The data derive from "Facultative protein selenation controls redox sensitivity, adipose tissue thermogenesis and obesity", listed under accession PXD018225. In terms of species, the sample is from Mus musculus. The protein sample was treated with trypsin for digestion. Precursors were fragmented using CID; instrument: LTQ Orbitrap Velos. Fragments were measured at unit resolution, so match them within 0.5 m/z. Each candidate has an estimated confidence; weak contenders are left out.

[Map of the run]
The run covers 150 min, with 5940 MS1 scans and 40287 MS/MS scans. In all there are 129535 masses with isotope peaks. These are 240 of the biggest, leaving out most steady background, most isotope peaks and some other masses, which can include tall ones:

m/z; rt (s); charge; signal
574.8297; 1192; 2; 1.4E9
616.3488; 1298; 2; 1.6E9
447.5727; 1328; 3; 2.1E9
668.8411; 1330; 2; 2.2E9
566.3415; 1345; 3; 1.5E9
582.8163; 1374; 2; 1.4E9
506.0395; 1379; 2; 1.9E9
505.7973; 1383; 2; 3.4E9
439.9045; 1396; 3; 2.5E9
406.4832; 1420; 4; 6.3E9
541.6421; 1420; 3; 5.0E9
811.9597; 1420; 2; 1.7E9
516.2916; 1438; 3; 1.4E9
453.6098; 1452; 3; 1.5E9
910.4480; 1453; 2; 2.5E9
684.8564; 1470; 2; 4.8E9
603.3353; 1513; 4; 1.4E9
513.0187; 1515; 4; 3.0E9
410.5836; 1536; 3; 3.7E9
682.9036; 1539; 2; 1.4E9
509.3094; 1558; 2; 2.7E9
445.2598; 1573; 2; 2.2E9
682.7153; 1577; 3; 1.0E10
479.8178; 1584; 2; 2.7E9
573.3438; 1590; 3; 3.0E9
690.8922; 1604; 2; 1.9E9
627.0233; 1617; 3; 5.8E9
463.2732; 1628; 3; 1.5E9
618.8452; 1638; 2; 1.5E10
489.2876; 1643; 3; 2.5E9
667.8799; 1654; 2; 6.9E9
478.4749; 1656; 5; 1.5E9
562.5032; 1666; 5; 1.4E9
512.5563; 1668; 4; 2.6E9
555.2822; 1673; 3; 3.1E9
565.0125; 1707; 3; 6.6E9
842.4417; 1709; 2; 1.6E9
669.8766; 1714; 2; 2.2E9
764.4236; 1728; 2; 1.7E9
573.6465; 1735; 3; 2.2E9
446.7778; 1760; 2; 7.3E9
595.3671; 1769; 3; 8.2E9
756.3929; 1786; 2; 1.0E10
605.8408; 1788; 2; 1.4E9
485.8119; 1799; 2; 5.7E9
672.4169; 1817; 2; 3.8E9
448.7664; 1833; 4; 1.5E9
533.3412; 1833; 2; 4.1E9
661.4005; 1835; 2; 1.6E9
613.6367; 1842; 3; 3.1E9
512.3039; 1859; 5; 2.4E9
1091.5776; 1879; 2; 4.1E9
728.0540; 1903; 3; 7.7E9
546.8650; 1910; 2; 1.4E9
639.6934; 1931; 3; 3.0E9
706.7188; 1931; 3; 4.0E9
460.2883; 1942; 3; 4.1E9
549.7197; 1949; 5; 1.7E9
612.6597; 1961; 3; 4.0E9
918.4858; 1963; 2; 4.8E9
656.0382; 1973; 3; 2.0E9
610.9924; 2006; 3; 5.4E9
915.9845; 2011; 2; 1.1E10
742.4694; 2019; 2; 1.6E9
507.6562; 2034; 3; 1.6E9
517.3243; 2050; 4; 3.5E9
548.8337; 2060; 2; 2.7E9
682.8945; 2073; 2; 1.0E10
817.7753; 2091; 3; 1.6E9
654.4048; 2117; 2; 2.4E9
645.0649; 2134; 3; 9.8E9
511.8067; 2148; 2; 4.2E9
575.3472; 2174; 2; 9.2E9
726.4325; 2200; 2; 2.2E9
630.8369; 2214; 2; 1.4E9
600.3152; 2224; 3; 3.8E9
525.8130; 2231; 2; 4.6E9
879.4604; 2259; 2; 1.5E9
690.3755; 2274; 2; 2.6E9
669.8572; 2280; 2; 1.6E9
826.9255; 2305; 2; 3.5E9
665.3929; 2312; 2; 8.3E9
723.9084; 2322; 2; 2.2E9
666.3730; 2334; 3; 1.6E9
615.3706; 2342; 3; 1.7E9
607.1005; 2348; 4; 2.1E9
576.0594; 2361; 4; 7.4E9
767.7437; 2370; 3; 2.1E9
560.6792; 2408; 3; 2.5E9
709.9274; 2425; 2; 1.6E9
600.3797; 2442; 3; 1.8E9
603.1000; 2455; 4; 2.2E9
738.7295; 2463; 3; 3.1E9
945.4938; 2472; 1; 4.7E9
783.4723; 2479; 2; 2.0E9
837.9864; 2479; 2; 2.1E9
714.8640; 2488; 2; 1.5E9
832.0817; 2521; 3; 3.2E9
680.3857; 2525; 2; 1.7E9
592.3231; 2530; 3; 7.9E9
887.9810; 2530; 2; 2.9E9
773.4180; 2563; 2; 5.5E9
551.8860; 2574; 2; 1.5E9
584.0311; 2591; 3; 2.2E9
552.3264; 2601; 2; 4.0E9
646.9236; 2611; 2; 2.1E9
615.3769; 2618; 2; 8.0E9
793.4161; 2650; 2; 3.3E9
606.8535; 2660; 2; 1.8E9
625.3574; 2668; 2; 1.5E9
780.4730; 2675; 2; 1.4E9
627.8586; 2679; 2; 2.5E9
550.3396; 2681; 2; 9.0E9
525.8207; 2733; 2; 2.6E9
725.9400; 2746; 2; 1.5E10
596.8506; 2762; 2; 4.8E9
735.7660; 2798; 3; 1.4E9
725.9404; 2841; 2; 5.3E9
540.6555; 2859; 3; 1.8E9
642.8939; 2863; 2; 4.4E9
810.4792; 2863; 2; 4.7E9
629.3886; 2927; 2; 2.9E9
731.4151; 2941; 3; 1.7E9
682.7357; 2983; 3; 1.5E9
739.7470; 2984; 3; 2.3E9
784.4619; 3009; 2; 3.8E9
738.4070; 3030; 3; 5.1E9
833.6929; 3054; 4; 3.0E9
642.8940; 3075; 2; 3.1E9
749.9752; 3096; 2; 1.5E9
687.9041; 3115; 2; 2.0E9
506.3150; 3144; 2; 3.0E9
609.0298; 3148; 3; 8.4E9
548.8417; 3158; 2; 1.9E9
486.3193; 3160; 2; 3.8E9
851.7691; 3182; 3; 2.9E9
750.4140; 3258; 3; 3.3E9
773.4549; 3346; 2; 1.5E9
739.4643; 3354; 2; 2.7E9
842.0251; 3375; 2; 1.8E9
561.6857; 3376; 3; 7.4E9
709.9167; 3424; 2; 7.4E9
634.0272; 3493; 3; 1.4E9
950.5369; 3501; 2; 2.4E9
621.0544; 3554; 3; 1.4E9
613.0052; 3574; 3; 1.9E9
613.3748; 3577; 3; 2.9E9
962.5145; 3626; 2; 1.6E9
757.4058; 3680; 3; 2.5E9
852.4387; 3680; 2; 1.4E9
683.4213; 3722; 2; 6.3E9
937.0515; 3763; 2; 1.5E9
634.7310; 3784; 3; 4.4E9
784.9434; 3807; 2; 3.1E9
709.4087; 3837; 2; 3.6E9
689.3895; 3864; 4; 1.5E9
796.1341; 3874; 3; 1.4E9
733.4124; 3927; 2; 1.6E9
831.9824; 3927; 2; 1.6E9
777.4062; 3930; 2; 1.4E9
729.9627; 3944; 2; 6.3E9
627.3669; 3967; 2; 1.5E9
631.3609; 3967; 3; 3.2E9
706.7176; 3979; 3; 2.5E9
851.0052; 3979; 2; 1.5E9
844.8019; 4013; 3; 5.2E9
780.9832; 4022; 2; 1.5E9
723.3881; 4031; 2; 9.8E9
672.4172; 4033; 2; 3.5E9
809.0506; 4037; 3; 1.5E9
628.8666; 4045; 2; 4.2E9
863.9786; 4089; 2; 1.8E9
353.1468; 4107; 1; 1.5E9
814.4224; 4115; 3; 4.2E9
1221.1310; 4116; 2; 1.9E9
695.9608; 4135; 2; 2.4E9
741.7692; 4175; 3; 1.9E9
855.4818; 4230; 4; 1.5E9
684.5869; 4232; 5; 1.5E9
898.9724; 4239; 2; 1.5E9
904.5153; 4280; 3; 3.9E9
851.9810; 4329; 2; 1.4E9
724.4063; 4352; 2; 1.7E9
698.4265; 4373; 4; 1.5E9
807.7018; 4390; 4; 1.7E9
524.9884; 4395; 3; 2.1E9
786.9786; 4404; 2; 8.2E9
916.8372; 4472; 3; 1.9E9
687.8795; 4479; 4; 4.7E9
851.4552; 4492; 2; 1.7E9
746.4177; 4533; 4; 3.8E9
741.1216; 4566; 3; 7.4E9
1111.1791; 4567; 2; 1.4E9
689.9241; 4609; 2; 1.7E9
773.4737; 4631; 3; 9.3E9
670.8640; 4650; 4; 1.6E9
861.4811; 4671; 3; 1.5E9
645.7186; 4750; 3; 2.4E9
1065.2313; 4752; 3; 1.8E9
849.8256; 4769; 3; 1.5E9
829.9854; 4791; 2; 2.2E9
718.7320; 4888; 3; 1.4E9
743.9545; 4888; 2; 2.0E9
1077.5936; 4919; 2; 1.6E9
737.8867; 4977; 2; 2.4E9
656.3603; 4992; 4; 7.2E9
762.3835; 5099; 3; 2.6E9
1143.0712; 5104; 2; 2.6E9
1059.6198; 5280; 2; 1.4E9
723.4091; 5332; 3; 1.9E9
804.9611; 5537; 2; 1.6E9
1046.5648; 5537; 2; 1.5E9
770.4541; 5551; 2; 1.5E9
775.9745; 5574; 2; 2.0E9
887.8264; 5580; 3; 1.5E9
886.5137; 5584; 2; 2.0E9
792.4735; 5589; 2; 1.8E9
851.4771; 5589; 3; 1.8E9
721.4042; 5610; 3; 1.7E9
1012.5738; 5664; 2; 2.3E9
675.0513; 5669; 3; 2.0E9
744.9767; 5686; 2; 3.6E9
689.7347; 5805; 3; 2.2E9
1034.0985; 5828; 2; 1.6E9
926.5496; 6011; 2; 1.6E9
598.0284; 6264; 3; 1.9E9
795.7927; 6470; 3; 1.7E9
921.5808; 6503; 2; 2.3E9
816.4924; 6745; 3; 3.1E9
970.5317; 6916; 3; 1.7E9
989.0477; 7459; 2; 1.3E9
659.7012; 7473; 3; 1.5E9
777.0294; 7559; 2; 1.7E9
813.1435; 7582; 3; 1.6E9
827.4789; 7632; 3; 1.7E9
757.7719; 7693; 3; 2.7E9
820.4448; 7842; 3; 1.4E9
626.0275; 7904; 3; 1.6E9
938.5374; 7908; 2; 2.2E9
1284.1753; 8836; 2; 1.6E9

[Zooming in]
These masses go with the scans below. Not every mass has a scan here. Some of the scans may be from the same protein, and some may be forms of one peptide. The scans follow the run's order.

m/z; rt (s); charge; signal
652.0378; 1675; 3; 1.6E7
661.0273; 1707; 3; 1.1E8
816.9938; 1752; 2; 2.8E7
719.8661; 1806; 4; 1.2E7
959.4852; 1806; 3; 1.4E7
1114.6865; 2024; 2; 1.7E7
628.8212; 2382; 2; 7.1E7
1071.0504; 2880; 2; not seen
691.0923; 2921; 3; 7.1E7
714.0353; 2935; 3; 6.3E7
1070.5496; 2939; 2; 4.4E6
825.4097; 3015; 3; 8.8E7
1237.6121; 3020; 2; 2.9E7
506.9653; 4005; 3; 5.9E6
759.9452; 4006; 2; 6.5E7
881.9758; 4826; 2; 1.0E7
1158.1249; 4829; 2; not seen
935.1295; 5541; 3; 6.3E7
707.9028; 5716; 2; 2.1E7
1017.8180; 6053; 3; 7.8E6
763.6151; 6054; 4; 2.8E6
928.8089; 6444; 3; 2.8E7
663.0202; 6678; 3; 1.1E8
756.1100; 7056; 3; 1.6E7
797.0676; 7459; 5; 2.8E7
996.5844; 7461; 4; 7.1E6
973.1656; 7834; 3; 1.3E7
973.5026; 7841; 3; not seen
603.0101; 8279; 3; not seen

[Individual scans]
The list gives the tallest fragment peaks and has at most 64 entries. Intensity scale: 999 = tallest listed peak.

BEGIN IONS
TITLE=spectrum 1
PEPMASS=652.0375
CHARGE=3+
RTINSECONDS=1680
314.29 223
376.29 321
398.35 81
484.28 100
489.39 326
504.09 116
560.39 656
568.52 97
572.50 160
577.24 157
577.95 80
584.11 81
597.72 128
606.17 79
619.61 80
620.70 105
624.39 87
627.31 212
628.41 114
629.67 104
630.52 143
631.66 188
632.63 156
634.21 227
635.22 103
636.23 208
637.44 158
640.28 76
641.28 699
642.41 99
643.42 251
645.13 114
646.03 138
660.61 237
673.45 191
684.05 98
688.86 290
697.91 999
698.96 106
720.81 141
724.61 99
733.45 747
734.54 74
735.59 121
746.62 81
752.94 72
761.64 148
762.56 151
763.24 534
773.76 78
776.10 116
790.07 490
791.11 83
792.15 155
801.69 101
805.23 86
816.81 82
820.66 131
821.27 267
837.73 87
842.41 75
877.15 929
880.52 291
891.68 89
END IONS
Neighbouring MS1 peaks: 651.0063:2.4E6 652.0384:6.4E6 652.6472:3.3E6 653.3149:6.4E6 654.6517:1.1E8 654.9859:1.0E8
What it could be:
- (tmt)-WHNQATGEQIAIK(tmt) - 0.99
Protein: Inhibitor of nuclear factor kappa-B kinase subunit beta (Ikbkb, O88351)
Labelled peaks:
mz,ion
376.29,y1
398.35,b4^2+
484.28,b6^2+
489.39,y2
560.39,y3
577.24,b8^2+
641.28,b9^2+
673.45,y4
697.91,b10^2+
733.45,b11^2+
790.07,b12^2+
801.69,y5

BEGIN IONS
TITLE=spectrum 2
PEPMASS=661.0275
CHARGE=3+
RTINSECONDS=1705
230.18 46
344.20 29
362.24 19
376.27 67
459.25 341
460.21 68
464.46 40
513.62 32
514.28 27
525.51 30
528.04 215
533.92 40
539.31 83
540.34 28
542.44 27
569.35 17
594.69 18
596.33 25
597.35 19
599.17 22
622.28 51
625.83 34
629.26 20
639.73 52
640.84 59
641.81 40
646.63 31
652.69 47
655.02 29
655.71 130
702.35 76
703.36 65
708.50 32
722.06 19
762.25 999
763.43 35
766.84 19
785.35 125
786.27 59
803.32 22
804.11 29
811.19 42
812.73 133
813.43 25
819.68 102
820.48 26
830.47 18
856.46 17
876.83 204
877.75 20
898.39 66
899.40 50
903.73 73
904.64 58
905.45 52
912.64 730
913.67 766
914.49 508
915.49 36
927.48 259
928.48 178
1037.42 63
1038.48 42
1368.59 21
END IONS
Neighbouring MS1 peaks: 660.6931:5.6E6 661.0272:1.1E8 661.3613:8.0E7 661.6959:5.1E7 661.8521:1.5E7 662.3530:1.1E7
What it could be:
- (tmt)-NDYYIRPQYYK(tmt) - 0.99
Protein: Protein diaphanous homolog 2 (Diaph2, O70566)
Labelled peaks:
mz,ion
344.20,b1
376.27,y1
459.25,b2
460.21,b2 13C
464.46,y5^2+
528.04,b6^2+
539.31,y2
540.34,y2 13C
542.44,y6^2+
622.28,b3
702.35,y3
762.25,y9^2+
785.35,b4
786.27,b4 13C
803.32,b10^2+
813.43,y4-17
819.68,y10^2+
830.47,y4
898.39,b5
927.48,y5
928.48,y5 13C

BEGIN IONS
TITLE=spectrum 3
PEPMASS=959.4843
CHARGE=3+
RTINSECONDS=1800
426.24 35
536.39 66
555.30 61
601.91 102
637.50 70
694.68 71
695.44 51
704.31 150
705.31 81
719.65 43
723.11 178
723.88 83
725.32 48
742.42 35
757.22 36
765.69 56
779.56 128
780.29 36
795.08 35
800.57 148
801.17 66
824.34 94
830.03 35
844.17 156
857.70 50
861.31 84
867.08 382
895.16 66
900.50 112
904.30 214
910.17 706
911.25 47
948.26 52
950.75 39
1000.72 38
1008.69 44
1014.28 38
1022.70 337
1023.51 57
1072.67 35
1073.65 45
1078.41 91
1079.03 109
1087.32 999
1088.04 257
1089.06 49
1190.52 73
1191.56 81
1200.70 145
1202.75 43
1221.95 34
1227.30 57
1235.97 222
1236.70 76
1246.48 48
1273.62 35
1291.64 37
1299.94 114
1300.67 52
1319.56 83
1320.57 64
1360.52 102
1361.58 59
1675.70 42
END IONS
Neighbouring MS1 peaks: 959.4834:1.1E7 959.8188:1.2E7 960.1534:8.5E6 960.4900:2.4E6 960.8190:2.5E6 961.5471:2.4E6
What it could be:
- (tmt)-RLNEGNSAMANGIEK(tmt)EPEAQEM - 0.99
Protein: Septin-9 (Septin9, Q80UG5)
Labelled peaks:
mz,ion
536.39,b8^2+
601.91,b9^2+
637.50,b10^2+
694.68,b11^2+
704.31,y6
705.31,y6 13C
723.11,b12^2+
742.42,b4
779.56,b13^2+
800.57,b18^3+
824.34,b19^3+
844.17,b14^2+
867.08,b20^3+
910.17,b21^3+
1000.72,b7
1022.70,b15^2+
1087.32,b16^2+
1190.52,y8
1191.56,b18-18^2+ or b18-17^2+
1202.75,b9
1235.97,b19^2+
1273.62,b10
1299.94,b20^2+
1319.56,y9
1320.57,y9 13C

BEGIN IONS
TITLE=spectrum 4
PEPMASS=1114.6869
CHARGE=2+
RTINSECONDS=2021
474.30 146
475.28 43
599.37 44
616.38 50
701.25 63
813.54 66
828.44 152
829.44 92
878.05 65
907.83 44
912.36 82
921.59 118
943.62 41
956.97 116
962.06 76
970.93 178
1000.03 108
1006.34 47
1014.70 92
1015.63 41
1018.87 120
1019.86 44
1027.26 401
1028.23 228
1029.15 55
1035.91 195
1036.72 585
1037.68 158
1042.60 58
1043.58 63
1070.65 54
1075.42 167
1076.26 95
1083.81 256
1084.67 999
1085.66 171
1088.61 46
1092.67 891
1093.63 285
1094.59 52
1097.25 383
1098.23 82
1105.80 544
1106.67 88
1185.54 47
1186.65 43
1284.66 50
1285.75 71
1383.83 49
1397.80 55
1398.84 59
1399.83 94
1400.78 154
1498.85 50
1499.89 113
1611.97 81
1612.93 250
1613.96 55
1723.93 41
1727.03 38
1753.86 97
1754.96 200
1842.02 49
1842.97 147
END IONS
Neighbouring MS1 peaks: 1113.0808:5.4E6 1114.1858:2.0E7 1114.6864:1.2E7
What it could be:
- (tmt)-RTEITIVK(tmt)PQESVLR as its M+1 isotope - 0.95
Protein: Septin-9 (Septin9, Q80UG5)
Labelled peaks:
mz,ion
474.30,y4
475.28,y4 13C
599.37,b3-17
616.38,b3
813.54,b5-17
828.44,y7
829.44,y7 13C
921.59,y14^2+
943.62,b6
1014.70,a7
1027.26,b14^2+
1042.60,b7
1185.54,y8
1186.65,y8 13C
1284.66,y9
1397.80,y10
1398.84,y10 13C
1399.83,b8
1498.85,y11
1611.97,y12
1723.93,y13-17
1753.86,b11
1842.02,y14

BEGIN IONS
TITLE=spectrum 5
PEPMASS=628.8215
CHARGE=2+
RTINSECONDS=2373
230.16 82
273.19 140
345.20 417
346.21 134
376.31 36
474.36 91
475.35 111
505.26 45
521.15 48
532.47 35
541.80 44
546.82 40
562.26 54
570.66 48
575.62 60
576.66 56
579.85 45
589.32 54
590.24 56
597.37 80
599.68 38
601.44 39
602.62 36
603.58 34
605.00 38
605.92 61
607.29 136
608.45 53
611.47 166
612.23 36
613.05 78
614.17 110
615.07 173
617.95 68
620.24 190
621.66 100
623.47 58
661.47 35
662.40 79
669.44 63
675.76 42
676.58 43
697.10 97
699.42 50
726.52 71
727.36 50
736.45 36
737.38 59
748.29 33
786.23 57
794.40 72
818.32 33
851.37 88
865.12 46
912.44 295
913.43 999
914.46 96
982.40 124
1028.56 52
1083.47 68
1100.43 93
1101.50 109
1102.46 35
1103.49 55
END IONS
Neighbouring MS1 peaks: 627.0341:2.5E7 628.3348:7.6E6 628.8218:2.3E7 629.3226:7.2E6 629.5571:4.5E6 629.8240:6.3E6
What it could be:
- (tmt)-DPFFGGMTR - 0.90
Protein: HCLS1-associated protein X-1 (Hax1, O35387)
Labelled peaks:
mz,ion
345.20,b1
521.15,y5
589.32,b3
736.45,b4
912.44,y8

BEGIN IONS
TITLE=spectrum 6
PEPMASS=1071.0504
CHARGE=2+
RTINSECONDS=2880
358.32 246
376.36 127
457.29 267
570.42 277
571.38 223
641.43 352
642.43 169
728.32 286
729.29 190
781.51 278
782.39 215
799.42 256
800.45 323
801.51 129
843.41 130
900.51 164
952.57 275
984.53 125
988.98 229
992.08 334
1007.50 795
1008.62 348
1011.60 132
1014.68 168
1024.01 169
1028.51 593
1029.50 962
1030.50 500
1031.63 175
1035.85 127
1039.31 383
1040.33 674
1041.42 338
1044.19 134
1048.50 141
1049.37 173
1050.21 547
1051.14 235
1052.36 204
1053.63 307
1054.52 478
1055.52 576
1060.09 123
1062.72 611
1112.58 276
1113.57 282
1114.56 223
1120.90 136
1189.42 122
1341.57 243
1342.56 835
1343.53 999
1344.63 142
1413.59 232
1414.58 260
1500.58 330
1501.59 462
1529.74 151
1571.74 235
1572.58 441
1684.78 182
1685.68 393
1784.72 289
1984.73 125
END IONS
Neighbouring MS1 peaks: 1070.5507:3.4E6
What it could be:
- (tmt)-QVLASAPTDNN(deam)LC(nem)HFR - 0.70
- (tmt)-QVLASAPTDNNLC(nem)HFR as its M+1 isotope - 0.15
Deamidation and a 13C precursor both add about 1 Da.
Protein: Pyrroline-5-carboxylate reductase 3 (Pycr3, Q9DCC4)
Labelled peaks, assuming the first:
mz,ion
358.32,b1
457.29,b2
570.42,b3
641.43,b4
642.43,b4 13C
728.32,b5
781.51,b6-18
799.42,b6
800.45,y5
801.51,y5 13C
1029.50,y7
1030.50,y7 13C
1112.58,b9
1341.57,b11
1342.56,y10
1413.59,y11
1500.58,y12
1571.74,y13
1684.78,y14

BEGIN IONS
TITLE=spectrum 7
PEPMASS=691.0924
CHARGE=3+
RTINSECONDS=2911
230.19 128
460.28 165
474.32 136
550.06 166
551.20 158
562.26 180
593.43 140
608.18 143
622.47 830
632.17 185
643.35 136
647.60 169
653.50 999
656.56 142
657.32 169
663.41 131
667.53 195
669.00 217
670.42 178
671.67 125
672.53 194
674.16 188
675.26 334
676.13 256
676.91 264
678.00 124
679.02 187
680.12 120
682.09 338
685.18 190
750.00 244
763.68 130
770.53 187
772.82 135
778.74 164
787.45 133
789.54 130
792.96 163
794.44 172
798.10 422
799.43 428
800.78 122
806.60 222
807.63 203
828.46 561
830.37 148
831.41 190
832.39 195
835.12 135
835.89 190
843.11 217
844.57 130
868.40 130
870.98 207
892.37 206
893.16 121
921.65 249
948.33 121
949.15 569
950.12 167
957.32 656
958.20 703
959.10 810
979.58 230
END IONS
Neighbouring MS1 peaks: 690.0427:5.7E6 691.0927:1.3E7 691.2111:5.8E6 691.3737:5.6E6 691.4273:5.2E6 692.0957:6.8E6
What it could be:
- (tmt)-TEITIVK(tmt)PQESVLR - 0.99
Protein: Septin-9 (Septin9, Q80UG5)
Labelled peaks:
mz,ion
460.28,b2
474.32,y4
593.43,y8^2+
622.47,b7^2+
750.00,y11^2+
787.45,b5
799.43,b10^2+
806.60,y12^2+
828.46,y7
843.11,b11^2+
870.98,y13^2+
949.15,b13^2+

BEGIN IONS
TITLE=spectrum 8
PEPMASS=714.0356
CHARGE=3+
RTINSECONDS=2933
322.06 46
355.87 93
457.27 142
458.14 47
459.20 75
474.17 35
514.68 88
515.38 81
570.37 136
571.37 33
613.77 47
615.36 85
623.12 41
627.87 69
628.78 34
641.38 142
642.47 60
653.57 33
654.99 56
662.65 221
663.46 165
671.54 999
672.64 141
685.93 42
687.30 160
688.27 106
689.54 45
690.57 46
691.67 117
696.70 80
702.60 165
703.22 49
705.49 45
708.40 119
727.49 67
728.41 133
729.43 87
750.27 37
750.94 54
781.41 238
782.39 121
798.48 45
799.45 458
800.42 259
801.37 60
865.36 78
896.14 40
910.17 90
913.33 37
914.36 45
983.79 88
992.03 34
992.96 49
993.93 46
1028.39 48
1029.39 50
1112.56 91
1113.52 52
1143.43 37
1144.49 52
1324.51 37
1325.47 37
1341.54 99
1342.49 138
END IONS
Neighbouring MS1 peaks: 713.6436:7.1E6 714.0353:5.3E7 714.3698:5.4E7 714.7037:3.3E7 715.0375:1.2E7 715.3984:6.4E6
What it could be:
- (tmt)-QVLASAPTDNNLC(nem)HFR - 0.99
Protein: Pyrroline-5-carboxylate reductase 3 (Pycr3, Q9DCC4)
Labelled peaks:
mz,ion
322.06,y2
457.27,b2
458.14,b2 13C
459.20,y3
514.68,y7^2+
570.37,b3
571.37,b3 13C
641.38,b4
642.47,b4 13C
671.54,y10^2+
687.30,y4
727.49,b12^2+
728.41,b5
750.27,y12^2+
781.41,b6-18
799.45,b6
910.17,b14^2+
914.36,y6
983.79,b15^2+
1028.39,y7
1112.56,b9
1113.52,b9 13C
1143.43,y8
1324.51,y10-17
1325.47,y10-17 13C
1341.54,y10

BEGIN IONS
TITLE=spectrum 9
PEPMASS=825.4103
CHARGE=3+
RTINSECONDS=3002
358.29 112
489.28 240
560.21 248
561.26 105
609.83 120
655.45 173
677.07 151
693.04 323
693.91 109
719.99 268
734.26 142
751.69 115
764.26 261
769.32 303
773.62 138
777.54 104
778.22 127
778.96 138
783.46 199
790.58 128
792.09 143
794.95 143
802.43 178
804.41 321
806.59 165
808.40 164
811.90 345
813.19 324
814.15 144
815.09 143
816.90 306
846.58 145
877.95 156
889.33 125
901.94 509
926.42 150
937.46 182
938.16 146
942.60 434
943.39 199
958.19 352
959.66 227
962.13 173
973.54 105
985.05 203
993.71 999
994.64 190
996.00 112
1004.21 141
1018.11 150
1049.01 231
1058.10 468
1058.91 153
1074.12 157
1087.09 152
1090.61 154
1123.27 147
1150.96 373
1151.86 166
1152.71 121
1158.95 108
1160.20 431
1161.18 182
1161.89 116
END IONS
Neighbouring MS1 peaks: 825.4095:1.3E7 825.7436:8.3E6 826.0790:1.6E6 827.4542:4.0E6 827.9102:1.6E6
What it could be:
- (tmt)-QPTVTSVC(nem)SESAQELAEGQR - 0.90
Protein: PDZ and LIM domain protein 5 (Pdlim5, Q8CI51)
Labelled peaks:
mz,ion
358.29,b1
489.28,y4
560.21,y5
561.26,y5 13C
655.45,b4
802.43,y7
942.60,b7
958.19,b15^2+
993.71,b16^2+
1058.10,b17^2+
1150.96,b19^2+

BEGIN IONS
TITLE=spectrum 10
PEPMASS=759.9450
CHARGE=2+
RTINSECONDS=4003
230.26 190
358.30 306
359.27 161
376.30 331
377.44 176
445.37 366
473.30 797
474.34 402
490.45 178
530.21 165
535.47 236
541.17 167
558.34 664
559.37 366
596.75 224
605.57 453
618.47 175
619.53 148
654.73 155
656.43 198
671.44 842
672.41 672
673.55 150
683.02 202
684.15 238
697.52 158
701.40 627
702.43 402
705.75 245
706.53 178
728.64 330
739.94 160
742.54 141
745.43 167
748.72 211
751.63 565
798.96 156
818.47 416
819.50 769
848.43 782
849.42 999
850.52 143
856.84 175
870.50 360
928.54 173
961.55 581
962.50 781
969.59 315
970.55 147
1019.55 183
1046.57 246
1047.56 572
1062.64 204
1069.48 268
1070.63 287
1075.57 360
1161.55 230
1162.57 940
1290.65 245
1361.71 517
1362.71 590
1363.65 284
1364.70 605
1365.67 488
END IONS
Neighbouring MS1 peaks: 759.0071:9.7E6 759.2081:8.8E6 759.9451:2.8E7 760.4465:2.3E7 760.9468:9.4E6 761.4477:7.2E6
What it could be:
- (tmt)-QSLLFC(nem)PK(tmt) - 0.99
Protein: OCIA domain-containing protein 2 (Ociad2, Q9D8W7)
Labelled peaks:
mz,ion
358.30,b1 or y1-18
376.30,y1
445.37,b2
473.30,y2
530.21,a3
558.34,b3
671.44,b4
701.40,y3
818.47,b5
848.43,y4
961.55,y5
1046.57,b6
1161.55,y7

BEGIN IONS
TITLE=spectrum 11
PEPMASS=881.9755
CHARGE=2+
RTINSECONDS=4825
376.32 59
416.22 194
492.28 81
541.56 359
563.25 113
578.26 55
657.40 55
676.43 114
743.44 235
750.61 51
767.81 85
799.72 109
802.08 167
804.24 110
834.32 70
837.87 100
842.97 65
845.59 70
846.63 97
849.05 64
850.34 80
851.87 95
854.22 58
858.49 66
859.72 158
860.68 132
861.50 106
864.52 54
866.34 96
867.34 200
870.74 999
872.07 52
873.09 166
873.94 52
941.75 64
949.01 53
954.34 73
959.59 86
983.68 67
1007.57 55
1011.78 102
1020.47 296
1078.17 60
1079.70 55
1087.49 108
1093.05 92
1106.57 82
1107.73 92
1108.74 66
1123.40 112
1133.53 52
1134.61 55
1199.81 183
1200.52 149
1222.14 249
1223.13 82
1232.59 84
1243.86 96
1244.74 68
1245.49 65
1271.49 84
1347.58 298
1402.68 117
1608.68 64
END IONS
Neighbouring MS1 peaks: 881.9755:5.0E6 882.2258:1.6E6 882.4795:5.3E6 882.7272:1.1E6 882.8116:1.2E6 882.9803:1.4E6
What it could be:
- (tmt)-MMALQTDIVDLQR - 0.99
Protein: Inhibitor of nuclear factor kappa-B kinase subunit beta (Ikbkb, O88351)
Labelled peaks:
mz,ion
416.22,y3
492.28,b2
563.25,b3
676.43,b4
743.44,y6
804.24,b5
858.49,y7
873.09,prec-18^2+
959.59,y8
1020.47,b7
1087.49,y9
1133.53,b8
1200.52,y10
1232.59,b9
1347.58,b10
1402.68,y12

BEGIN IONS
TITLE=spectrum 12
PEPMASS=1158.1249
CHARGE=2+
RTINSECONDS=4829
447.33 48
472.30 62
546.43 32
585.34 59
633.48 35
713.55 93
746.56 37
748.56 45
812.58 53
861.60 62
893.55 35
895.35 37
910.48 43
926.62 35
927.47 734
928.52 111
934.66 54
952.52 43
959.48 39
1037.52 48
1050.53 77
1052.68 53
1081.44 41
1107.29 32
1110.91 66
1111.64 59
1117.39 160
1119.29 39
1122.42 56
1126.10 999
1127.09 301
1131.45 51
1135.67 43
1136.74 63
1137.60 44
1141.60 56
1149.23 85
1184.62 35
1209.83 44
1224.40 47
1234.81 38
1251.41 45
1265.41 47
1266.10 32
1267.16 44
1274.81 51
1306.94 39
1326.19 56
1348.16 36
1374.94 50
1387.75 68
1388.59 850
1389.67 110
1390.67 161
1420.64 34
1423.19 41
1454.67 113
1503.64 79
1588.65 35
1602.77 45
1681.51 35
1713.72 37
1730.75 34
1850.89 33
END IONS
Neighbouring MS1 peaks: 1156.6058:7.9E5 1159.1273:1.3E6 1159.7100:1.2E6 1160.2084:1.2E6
What it could be:
- (tmt)-ELLQVDPGALSGGSC(nem)GTK(tmt) - 0.90
Protein: Signal-induced proliferation-associated 1-like protein 3 (Sipa1l3, G3X9J0)
Labelled peaks:
mz,ion
472.30,b2
585.34,b3
713.55,b4
812.58,b5
910.48,b6-17
927.47,b6
928.52,b6 13C
1050.53,y8
1081.44,b8
1135.67,b9-17
1149.23,prec-18^2+
1234.81,y10
1388.59,y12
1389.67,y12 13C
1503.64,y13
1602.77,y14
1713.72,y15-17
1730.75,y15

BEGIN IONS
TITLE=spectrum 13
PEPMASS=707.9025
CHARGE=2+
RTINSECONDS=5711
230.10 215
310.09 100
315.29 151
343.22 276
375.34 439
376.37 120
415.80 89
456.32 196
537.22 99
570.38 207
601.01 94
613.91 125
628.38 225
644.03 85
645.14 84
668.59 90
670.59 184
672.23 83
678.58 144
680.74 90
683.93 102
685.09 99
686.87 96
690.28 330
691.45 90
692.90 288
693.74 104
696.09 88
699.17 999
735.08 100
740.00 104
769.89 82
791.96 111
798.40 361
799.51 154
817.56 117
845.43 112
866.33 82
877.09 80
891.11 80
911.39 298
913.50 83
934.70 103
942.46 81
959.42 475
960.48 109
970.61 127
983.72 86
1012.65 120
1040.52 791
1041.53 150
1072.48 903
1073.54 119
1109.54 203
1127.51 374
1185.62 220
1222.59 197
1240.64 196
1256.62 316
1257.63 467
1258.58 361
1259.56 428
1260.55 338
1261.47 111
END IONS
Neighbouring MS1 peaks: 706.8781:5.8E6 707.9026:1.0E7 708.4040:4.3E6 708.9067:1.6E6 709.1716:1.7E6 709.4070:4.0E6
What it could be:
- (tmt)-LLNC(nem)LESLR - 0.99
Protein: Protein diaphanous homolog 2 (Diaph2, O70566)
Labelled peaks:
mz,ion
315.29,a1
343.22,b1
375.34,y3
376.37,y3 13C
456.32,b2
570.38,b3
699.17,prec-18^2+
798.40,b4
799.51,b4 13C
845.43,y6
911.39,b5
959.42,y7
960.48,y7 13C
1040.52,b6
1041.53,b6 13C
1072.48,y8
1073.54,y8 13C
1109.54,b7-18
1127.51,b7
1222.59,b8-18
1240.64,b8

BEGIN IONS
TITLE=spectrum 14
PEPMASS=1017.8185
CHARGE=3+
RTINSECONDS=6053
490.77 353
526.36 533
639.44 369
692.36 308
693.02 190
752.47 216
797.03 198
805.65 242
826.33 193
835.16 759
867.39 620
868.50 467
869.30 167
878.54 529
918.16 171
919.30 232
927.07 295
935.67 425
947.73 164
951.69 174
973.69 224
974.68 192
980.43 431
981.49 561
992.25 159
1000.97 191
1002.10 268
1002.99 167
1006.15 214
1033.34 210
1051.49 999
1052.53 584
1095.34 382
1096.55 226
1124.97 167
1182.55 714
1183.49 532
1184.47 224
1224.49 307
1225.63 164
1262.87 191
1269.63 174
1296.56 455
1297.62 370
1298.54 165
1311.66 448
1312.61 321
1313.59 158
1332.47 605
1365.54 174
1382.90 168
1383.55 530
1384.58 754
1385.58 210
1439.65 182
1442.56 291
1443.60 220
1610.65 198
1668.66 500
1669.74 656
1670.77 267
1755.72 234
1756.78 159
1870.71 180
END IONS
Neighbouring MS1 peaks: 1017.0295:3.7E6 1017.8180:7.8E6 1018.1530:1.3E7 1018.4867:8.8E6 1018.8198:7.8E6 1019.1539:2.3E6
What it could be:
- (tmt)-TYMNQLAMNSPEMSEC(nem)DILHTLR - 0.99
Protein: E3 ubiquitin-protein ligase UBR4 (Ubr4, A2AN08)
Labelled peaks:
mz,ion
526.36,y4
639.44,y5
752.47,y6
805.65,b12^2+
835.16,y13^2+
867.39,y7 or b5
878.54,y14^2+
935.67,y15^2+
980.43,b6
1000.97,y16^2+
1033.34,b7-18
1051.49,b7
1052.53,b7 13C
1095.34,y8
1182.55,b8
1183.49,b8 13C
1224.49,y9
1225.63,y9 13C
1296.56,b9
1297.62,b9 13C
1311.66,y10
1312.61,y10 13C
1332.47,b20^2+
1365.54,b10-18
1382.90,b21^2+
1383.55,b10
1439.65,b22^2+
1442.56,y11
1443.60,y11 13C
1668.66,y13
1755.72,y14
1756.78,y14 13C

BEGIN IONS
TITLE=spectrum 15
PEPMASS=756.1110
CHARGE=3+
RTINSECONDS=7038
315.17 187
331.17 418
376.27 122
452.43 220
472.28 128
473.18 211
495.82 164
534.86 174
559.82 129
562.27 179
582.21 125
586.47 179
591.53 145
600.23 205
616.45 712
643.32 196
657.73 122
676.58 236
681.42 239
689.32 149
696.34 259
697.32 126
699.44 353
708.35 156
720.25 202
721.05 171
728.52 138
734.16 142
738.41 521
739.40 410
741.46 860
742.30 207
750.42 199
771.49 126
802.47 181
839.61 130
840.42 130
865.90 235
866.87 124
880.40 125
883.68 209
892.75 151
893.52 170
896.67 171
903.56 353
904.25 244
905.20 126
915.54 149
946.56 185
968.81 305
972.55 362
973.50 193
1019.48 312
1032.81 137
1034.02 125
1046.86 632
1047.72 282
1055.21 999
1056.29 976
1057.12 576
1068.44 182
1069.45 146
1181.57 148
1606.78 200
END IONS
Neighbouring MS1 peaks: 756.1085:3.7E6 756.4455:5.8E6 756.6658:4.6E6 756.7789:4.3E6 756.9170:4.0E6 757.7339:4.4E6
What it could be:
- (tmt)-TGLSTLLGILYEDK(tmt)ER - 0.99
Protein: Protein unc-93 homolog B1 (Unc93b1, Q8VCW4)
Labelled peaks:
mz,ion
331.17,b1
473.18,a3
600.23,b10^2+
643.32,y3-18
676.58,y9^2+
681.42,b11^2+
689.32,b5
750.42,prec-18^3+
802.47,b6
840.42,y12^2+
883.68,y13^2+
915.54,b7
968.81,y15^2+
972.55,b8
973.50,b8 13C
1046.86,b15^2+
1068.44,y6
1069.45,y6 13C
1181.57,y7

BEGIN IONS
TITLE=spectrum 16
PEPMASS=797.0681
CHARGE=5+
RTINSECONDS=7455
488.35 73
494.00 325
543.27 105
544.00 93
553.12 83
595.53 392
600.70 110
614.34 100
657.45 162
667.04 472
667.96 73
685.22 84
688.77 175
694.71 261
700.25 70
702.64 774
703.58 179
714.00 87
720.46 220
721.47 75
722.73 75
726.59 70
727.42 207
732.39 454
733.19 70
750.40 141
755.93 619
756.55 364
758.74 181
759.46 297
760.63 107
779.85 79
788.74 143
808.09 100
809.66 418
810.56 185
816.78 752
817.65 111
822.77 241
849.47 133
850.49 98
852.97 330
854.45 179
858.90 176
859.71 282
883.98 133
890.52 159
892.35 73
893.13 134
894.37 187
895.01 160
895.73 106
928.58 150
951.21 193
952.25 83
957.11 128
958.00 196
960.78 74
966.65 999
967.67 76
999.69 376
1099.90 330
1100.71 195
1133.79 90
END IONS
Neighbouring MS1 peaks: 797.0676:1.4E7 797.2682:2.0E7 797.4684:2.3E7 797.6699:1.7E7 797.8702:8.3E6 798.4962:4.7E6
What it could be:
- (tmt)-LTFEEHVNNIK(tmt)PSIIAVTLAC(nem)EELK(tmt)K(tmt) - 0.99
Protein: Protein diaphanous homolog 2 (Diaph2, O70566)
Labelled peaks:
mz,ion
488.35,y4^2+
494.00,b6^2+
543.27,b7^2+
657.45,b9^2+
667.04,y6^2+
702.64,y7^2+
714.00,b10^2+
720.46,b4
721.47,b4 13C
732.39,b15^3+
755.93,b16^3+
809.66,y9^2+
849.47,b5
852.97,y16^3+
951.21,y12^2+
966.65,y19^3+
999.69,y20^3+
1099.90,y15^2+

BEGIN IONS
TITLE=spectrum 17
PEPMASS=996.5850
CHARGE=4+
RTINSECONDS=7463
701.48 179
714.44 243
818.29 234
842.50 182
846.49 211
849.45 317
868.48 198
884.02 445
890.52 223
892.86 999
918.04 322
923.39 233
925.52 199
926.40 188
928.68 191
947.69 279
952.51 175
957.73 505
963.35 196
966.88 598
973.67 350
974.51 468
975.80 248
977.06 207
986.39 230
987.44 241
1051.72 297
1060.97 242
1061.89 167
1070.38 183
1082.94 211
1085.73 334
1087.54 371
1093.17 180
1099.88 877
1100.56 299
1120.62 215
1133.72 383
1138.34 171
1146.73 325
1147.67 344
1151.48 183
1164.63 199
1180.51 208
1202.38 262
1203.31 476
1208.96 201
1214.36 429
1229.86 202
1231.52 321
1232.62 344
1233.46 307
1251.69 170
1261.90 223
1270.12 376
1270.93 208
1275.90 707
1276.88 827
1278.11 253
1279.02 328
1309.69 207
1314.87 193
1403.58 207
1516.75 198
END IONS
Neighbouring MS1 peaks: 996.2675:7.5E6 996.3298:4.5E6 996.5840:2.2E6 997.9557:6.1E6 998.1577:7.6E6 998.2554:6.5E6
What it could be:
- (tmt)-LTFEEHVNNIK(tmt)PSIIAVTLAC(nem)EELK(tmt)K(tmt) as its M+2 isotope - 0.80
- (tmt)-LTFEEHVN(deam)NIK(tmt)PSIIAVTLAC(nem)EELK(tmt)K(tmt) as its M+1 isotope - 0.10
- (tmt)-LTFEEHVNN(deam)IK(tmt)PSIIAVTLAC(nem)EELK(tmt)K(tmt) as its M+1 isotope - 0.10
Deamidation and a 13C precursor both add about 1 Da.
Protein: Protein diaphanous homolog 2 (Diaph2, O70566)
Labelled peaks, assuming the first:
mz,ion
846.49,y3
849.45,b5
884.02,b20^3+
890.52,y17^3+
975.80,y4 or b13-18^2+
986.39,b6
1085.73,b7
1099.88,y15^2+
1516.75,y8

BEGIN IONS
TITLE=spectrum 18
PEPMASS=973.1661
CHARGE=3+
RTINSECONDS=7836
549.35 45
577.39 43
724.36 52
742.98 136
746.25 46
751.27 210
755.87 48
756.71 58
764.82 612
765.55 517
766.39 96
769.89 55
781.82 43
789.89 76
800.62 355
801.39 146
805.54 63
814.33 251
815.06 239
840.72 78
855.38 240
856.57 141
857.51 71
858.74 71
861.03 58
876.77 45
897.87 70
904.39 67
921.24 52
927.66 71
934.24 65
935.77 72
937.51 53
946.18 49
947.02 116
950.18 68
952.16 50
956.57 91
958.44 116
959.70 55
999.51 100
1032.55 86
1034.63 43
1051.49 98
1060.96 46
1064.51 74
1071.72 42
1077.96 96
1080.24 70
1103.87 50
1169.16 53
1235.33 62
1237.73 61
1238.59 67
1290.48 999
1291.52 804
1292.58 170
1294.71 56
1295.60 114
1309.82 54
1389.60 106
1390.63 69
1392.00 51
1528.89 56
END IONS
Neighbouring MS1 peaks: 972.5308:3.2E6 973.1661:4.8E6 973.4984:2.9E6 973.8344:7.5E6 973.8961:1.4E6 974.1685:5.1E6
What it could be:
- (tmt)-C(nem)NGLLPVWGPHVPESAFATC(nem)LAR - 0.90
Protein: E3 ubiquitin-protein ligase UBR4 (Ubr4, A2AN08)
Labelled peaks:
mz,ion
724.36,b4-18
764.82,b11^2+
814.33,b12^2+
855.38,b5
856.57,b5 13C
927.66,b14^2+
1051.49,b7
1064.51,y9
1237.73,b8
1290.48,y11
1291.52,y11 13C
1294.71,b9
1389.60,y12
1390.63,y12 13C
1528.89,b11

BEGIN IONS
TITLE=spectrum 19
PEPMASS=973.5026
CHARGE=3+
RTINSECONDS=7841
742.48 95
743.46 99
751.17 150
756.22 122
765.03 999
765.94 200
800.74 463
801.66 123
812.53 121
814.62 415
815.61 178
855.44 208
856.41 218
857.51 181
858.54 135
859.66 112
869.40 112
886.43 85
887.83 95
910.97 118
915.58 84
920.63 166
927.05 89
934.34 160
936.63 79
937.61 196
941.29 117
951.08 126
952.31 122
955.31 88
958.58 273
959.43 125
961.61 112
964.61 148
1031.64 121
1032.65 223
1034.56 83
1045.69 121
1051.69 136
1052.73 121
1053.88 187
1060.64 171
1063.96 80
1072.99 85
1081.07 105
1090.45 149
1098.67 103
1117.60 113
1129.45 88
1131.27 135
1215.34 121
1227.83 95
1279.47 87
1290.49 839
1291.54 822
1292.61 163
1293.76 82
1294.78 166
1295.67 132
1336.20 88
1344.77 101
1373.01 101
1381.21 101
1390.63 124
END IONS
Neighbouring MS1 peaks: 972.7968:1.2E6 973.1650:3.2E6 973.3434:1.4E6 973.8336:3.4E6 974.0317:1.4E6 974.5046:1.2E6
What it could be:
- (tmt)-C(nem)NGLLPVWGPHVPESAFATC(nem)LAR as its M+1 isotope - 0.40
Protein: E3 ubiquitin-protein ligase UBR4 (Ubr4, A2AN08), if the peptide is right
Labelled peaks:
mz,ion
765.03,b11^2+
812.53,y14^2+
814.62,b12^2+
855.44,b5
1051.69,b7
1290.49,y11
1291.54,y11 13C
1294.78,b9
1295.67,b9 13C

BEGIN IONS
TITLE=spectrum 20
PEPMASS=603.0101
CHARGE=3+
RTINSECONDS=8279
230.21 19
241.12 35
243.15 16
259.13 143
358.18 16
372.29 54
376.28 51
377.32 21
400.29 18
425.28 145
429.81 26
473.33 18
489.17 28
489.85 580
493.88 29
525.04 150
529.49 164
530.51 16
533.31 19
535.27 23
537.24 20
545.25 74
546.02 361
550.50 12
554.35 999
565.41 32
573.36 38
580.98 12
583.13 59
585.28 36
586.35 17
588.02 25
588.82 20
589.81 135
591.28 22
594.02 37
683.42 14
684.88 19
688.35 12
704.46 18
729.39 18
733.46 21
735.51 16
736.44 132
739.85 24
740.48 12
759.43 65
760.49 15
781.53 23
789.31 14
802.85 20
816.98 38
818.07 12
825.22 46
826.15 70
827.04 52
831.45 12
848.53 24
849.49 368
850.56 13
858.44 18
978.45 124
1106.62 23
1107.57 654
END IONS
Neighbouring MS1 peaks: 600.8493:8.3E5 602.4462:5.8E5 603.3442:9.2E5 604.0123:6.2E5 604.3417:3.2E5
What it could be: none found

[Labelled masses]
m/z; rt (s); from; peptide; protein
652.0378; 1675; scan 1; (tmt)-WHNQATGEQIAIK(tmt); Ikbkb
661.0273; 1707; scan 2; (tmt)-NDYYIRPQYYK(tmt); Diaph2
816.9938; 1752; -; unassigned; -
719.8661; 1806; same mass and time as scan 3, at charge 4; (tmt)-RLNEGNSAMANGIEK(tmt)EPEAQEM; Septin9
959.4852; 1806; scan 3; (tmt)-RLNEGNSAMANGIEK(tmt)EPEAQEM; Septin9
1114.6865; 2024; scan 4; (tmt)-RTEITIVK(tmt)PQESVLR as its M+1 isotope; Septin9
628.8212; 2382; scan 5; (tmt)-DPFFGGMTR; Hax1
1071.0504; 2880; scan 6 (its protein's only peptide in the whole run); (tmt)-QVLASAPTDNN(deam)LC(nem)HFR (uncertain); Pycr3 (rests on one peptide)
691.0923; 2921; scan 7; (tmt)-TEITIVK(tmt)PQESVLR; Septin9
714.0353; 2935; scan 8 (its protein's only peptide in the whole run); (tmt)-QVLASAPTDNNLC(nem)HFR; Pycr3 (rests on one peptide)
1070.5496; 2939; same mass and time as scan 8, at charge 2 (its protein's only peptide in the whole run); (tmt)-QVLASAPTDNNLC(nem)HFR; Pycr3 (rests on one peptide)
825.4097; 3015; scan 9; (tmt)-QPTVTSVC(nem)SESAQELAEGQR; Pdlim5
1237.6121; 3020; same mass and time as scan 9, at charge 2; (tmt)-QPTVTSVC(nem)SESAQELAEGQR; Pdlim5
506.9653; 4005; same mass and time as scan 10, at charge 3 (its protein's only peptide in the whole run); (tmt)-QSLLFC(nem)PK(tmt); Ociad2 (rests on one peptide)
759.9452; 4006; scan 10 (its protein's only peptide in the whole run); (tmt)-QSLLFC(nem)PK(tmt); Ociad2 (rests on one peptide)
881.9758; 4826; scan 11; (tmt)-MMALQTDIVDLQR; Ikbkb
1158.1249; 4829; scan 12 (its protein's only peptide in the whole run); (tmt)-ELLQVDPGALSGGSC(nem)GTK(tmt); Sipa1l3 (rests on one peptide)
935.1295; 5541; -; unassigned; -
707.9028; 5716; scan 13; (tmt)-LLNC(nem)LESLR; Diaph2
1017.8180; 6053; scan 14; (tmt)-TYMNQLAMNSPEMSEC(nem)DILHTLR; Ubr4
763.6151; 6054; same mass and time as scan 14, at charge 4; (tmt)-TYMNQLAMNSPEMSEC(nem)DILHTLR; Ubr4
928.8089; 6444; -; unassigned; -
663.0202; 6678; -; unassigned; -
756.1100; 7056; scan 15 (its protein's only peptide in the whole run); (tmt)-TGLSTLLGILYEDK(tmt)ER; Unc93b1 (rests on one peptide)
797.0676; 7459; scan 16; (tmt)-LTFEEHVNNIK(tmt)PSIIAVTLAC(nem)EELK(tmt)K(tmt); Diaph2
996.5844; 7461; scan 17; (tmt)-LTFEEHVNNIK(tmt)PSIIAVTLAC(nem)EELK(tmt)K(tmt) as its M+2 isotope (uncertain); Diaph2
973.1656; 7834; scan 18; (tmt)-C(nem)NGLLPVWGPHVPESAFATC(nem)LAR; Ubr4
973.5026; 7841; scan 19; (tmt)-C(nem)NGLLPVWGPHVPESAFATC(nem)LAR as its M+1 isotope (only a guess); Ubr4, if the peptide is right
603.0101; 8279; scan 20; unassigned; -

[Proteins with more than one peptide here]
- Scans 1 and 11: 2 peptides of Inhibitor of nuclear factor kappa-B kinase subunit beta (Ikbkb, O88351). These scans cover residues 32-44 and 537-549 of its 757 residues.
- Scans 2, 13, 16 and 17: 3 peptides of Protein diaphanous homolog 2 (Diaph2, O70566). These scans cover residues 178-186, 436-446 and 798-823 of its 1098 residues.
- Scans 3, 4 and 7: 3 peptides of Septin-9 (Septin9, Q80UG5). These scans cover residues 150-164 and 562-583 of its 583 residues.
- Scans 14 and 18: 2 peptides of E3 ubiquitin-protein ligase UBR4 (Ubr4, A2AN08). These scans cover residues 1018-1040 and 4913-4935 of its 5180 residues. Scan 19 may belong here too.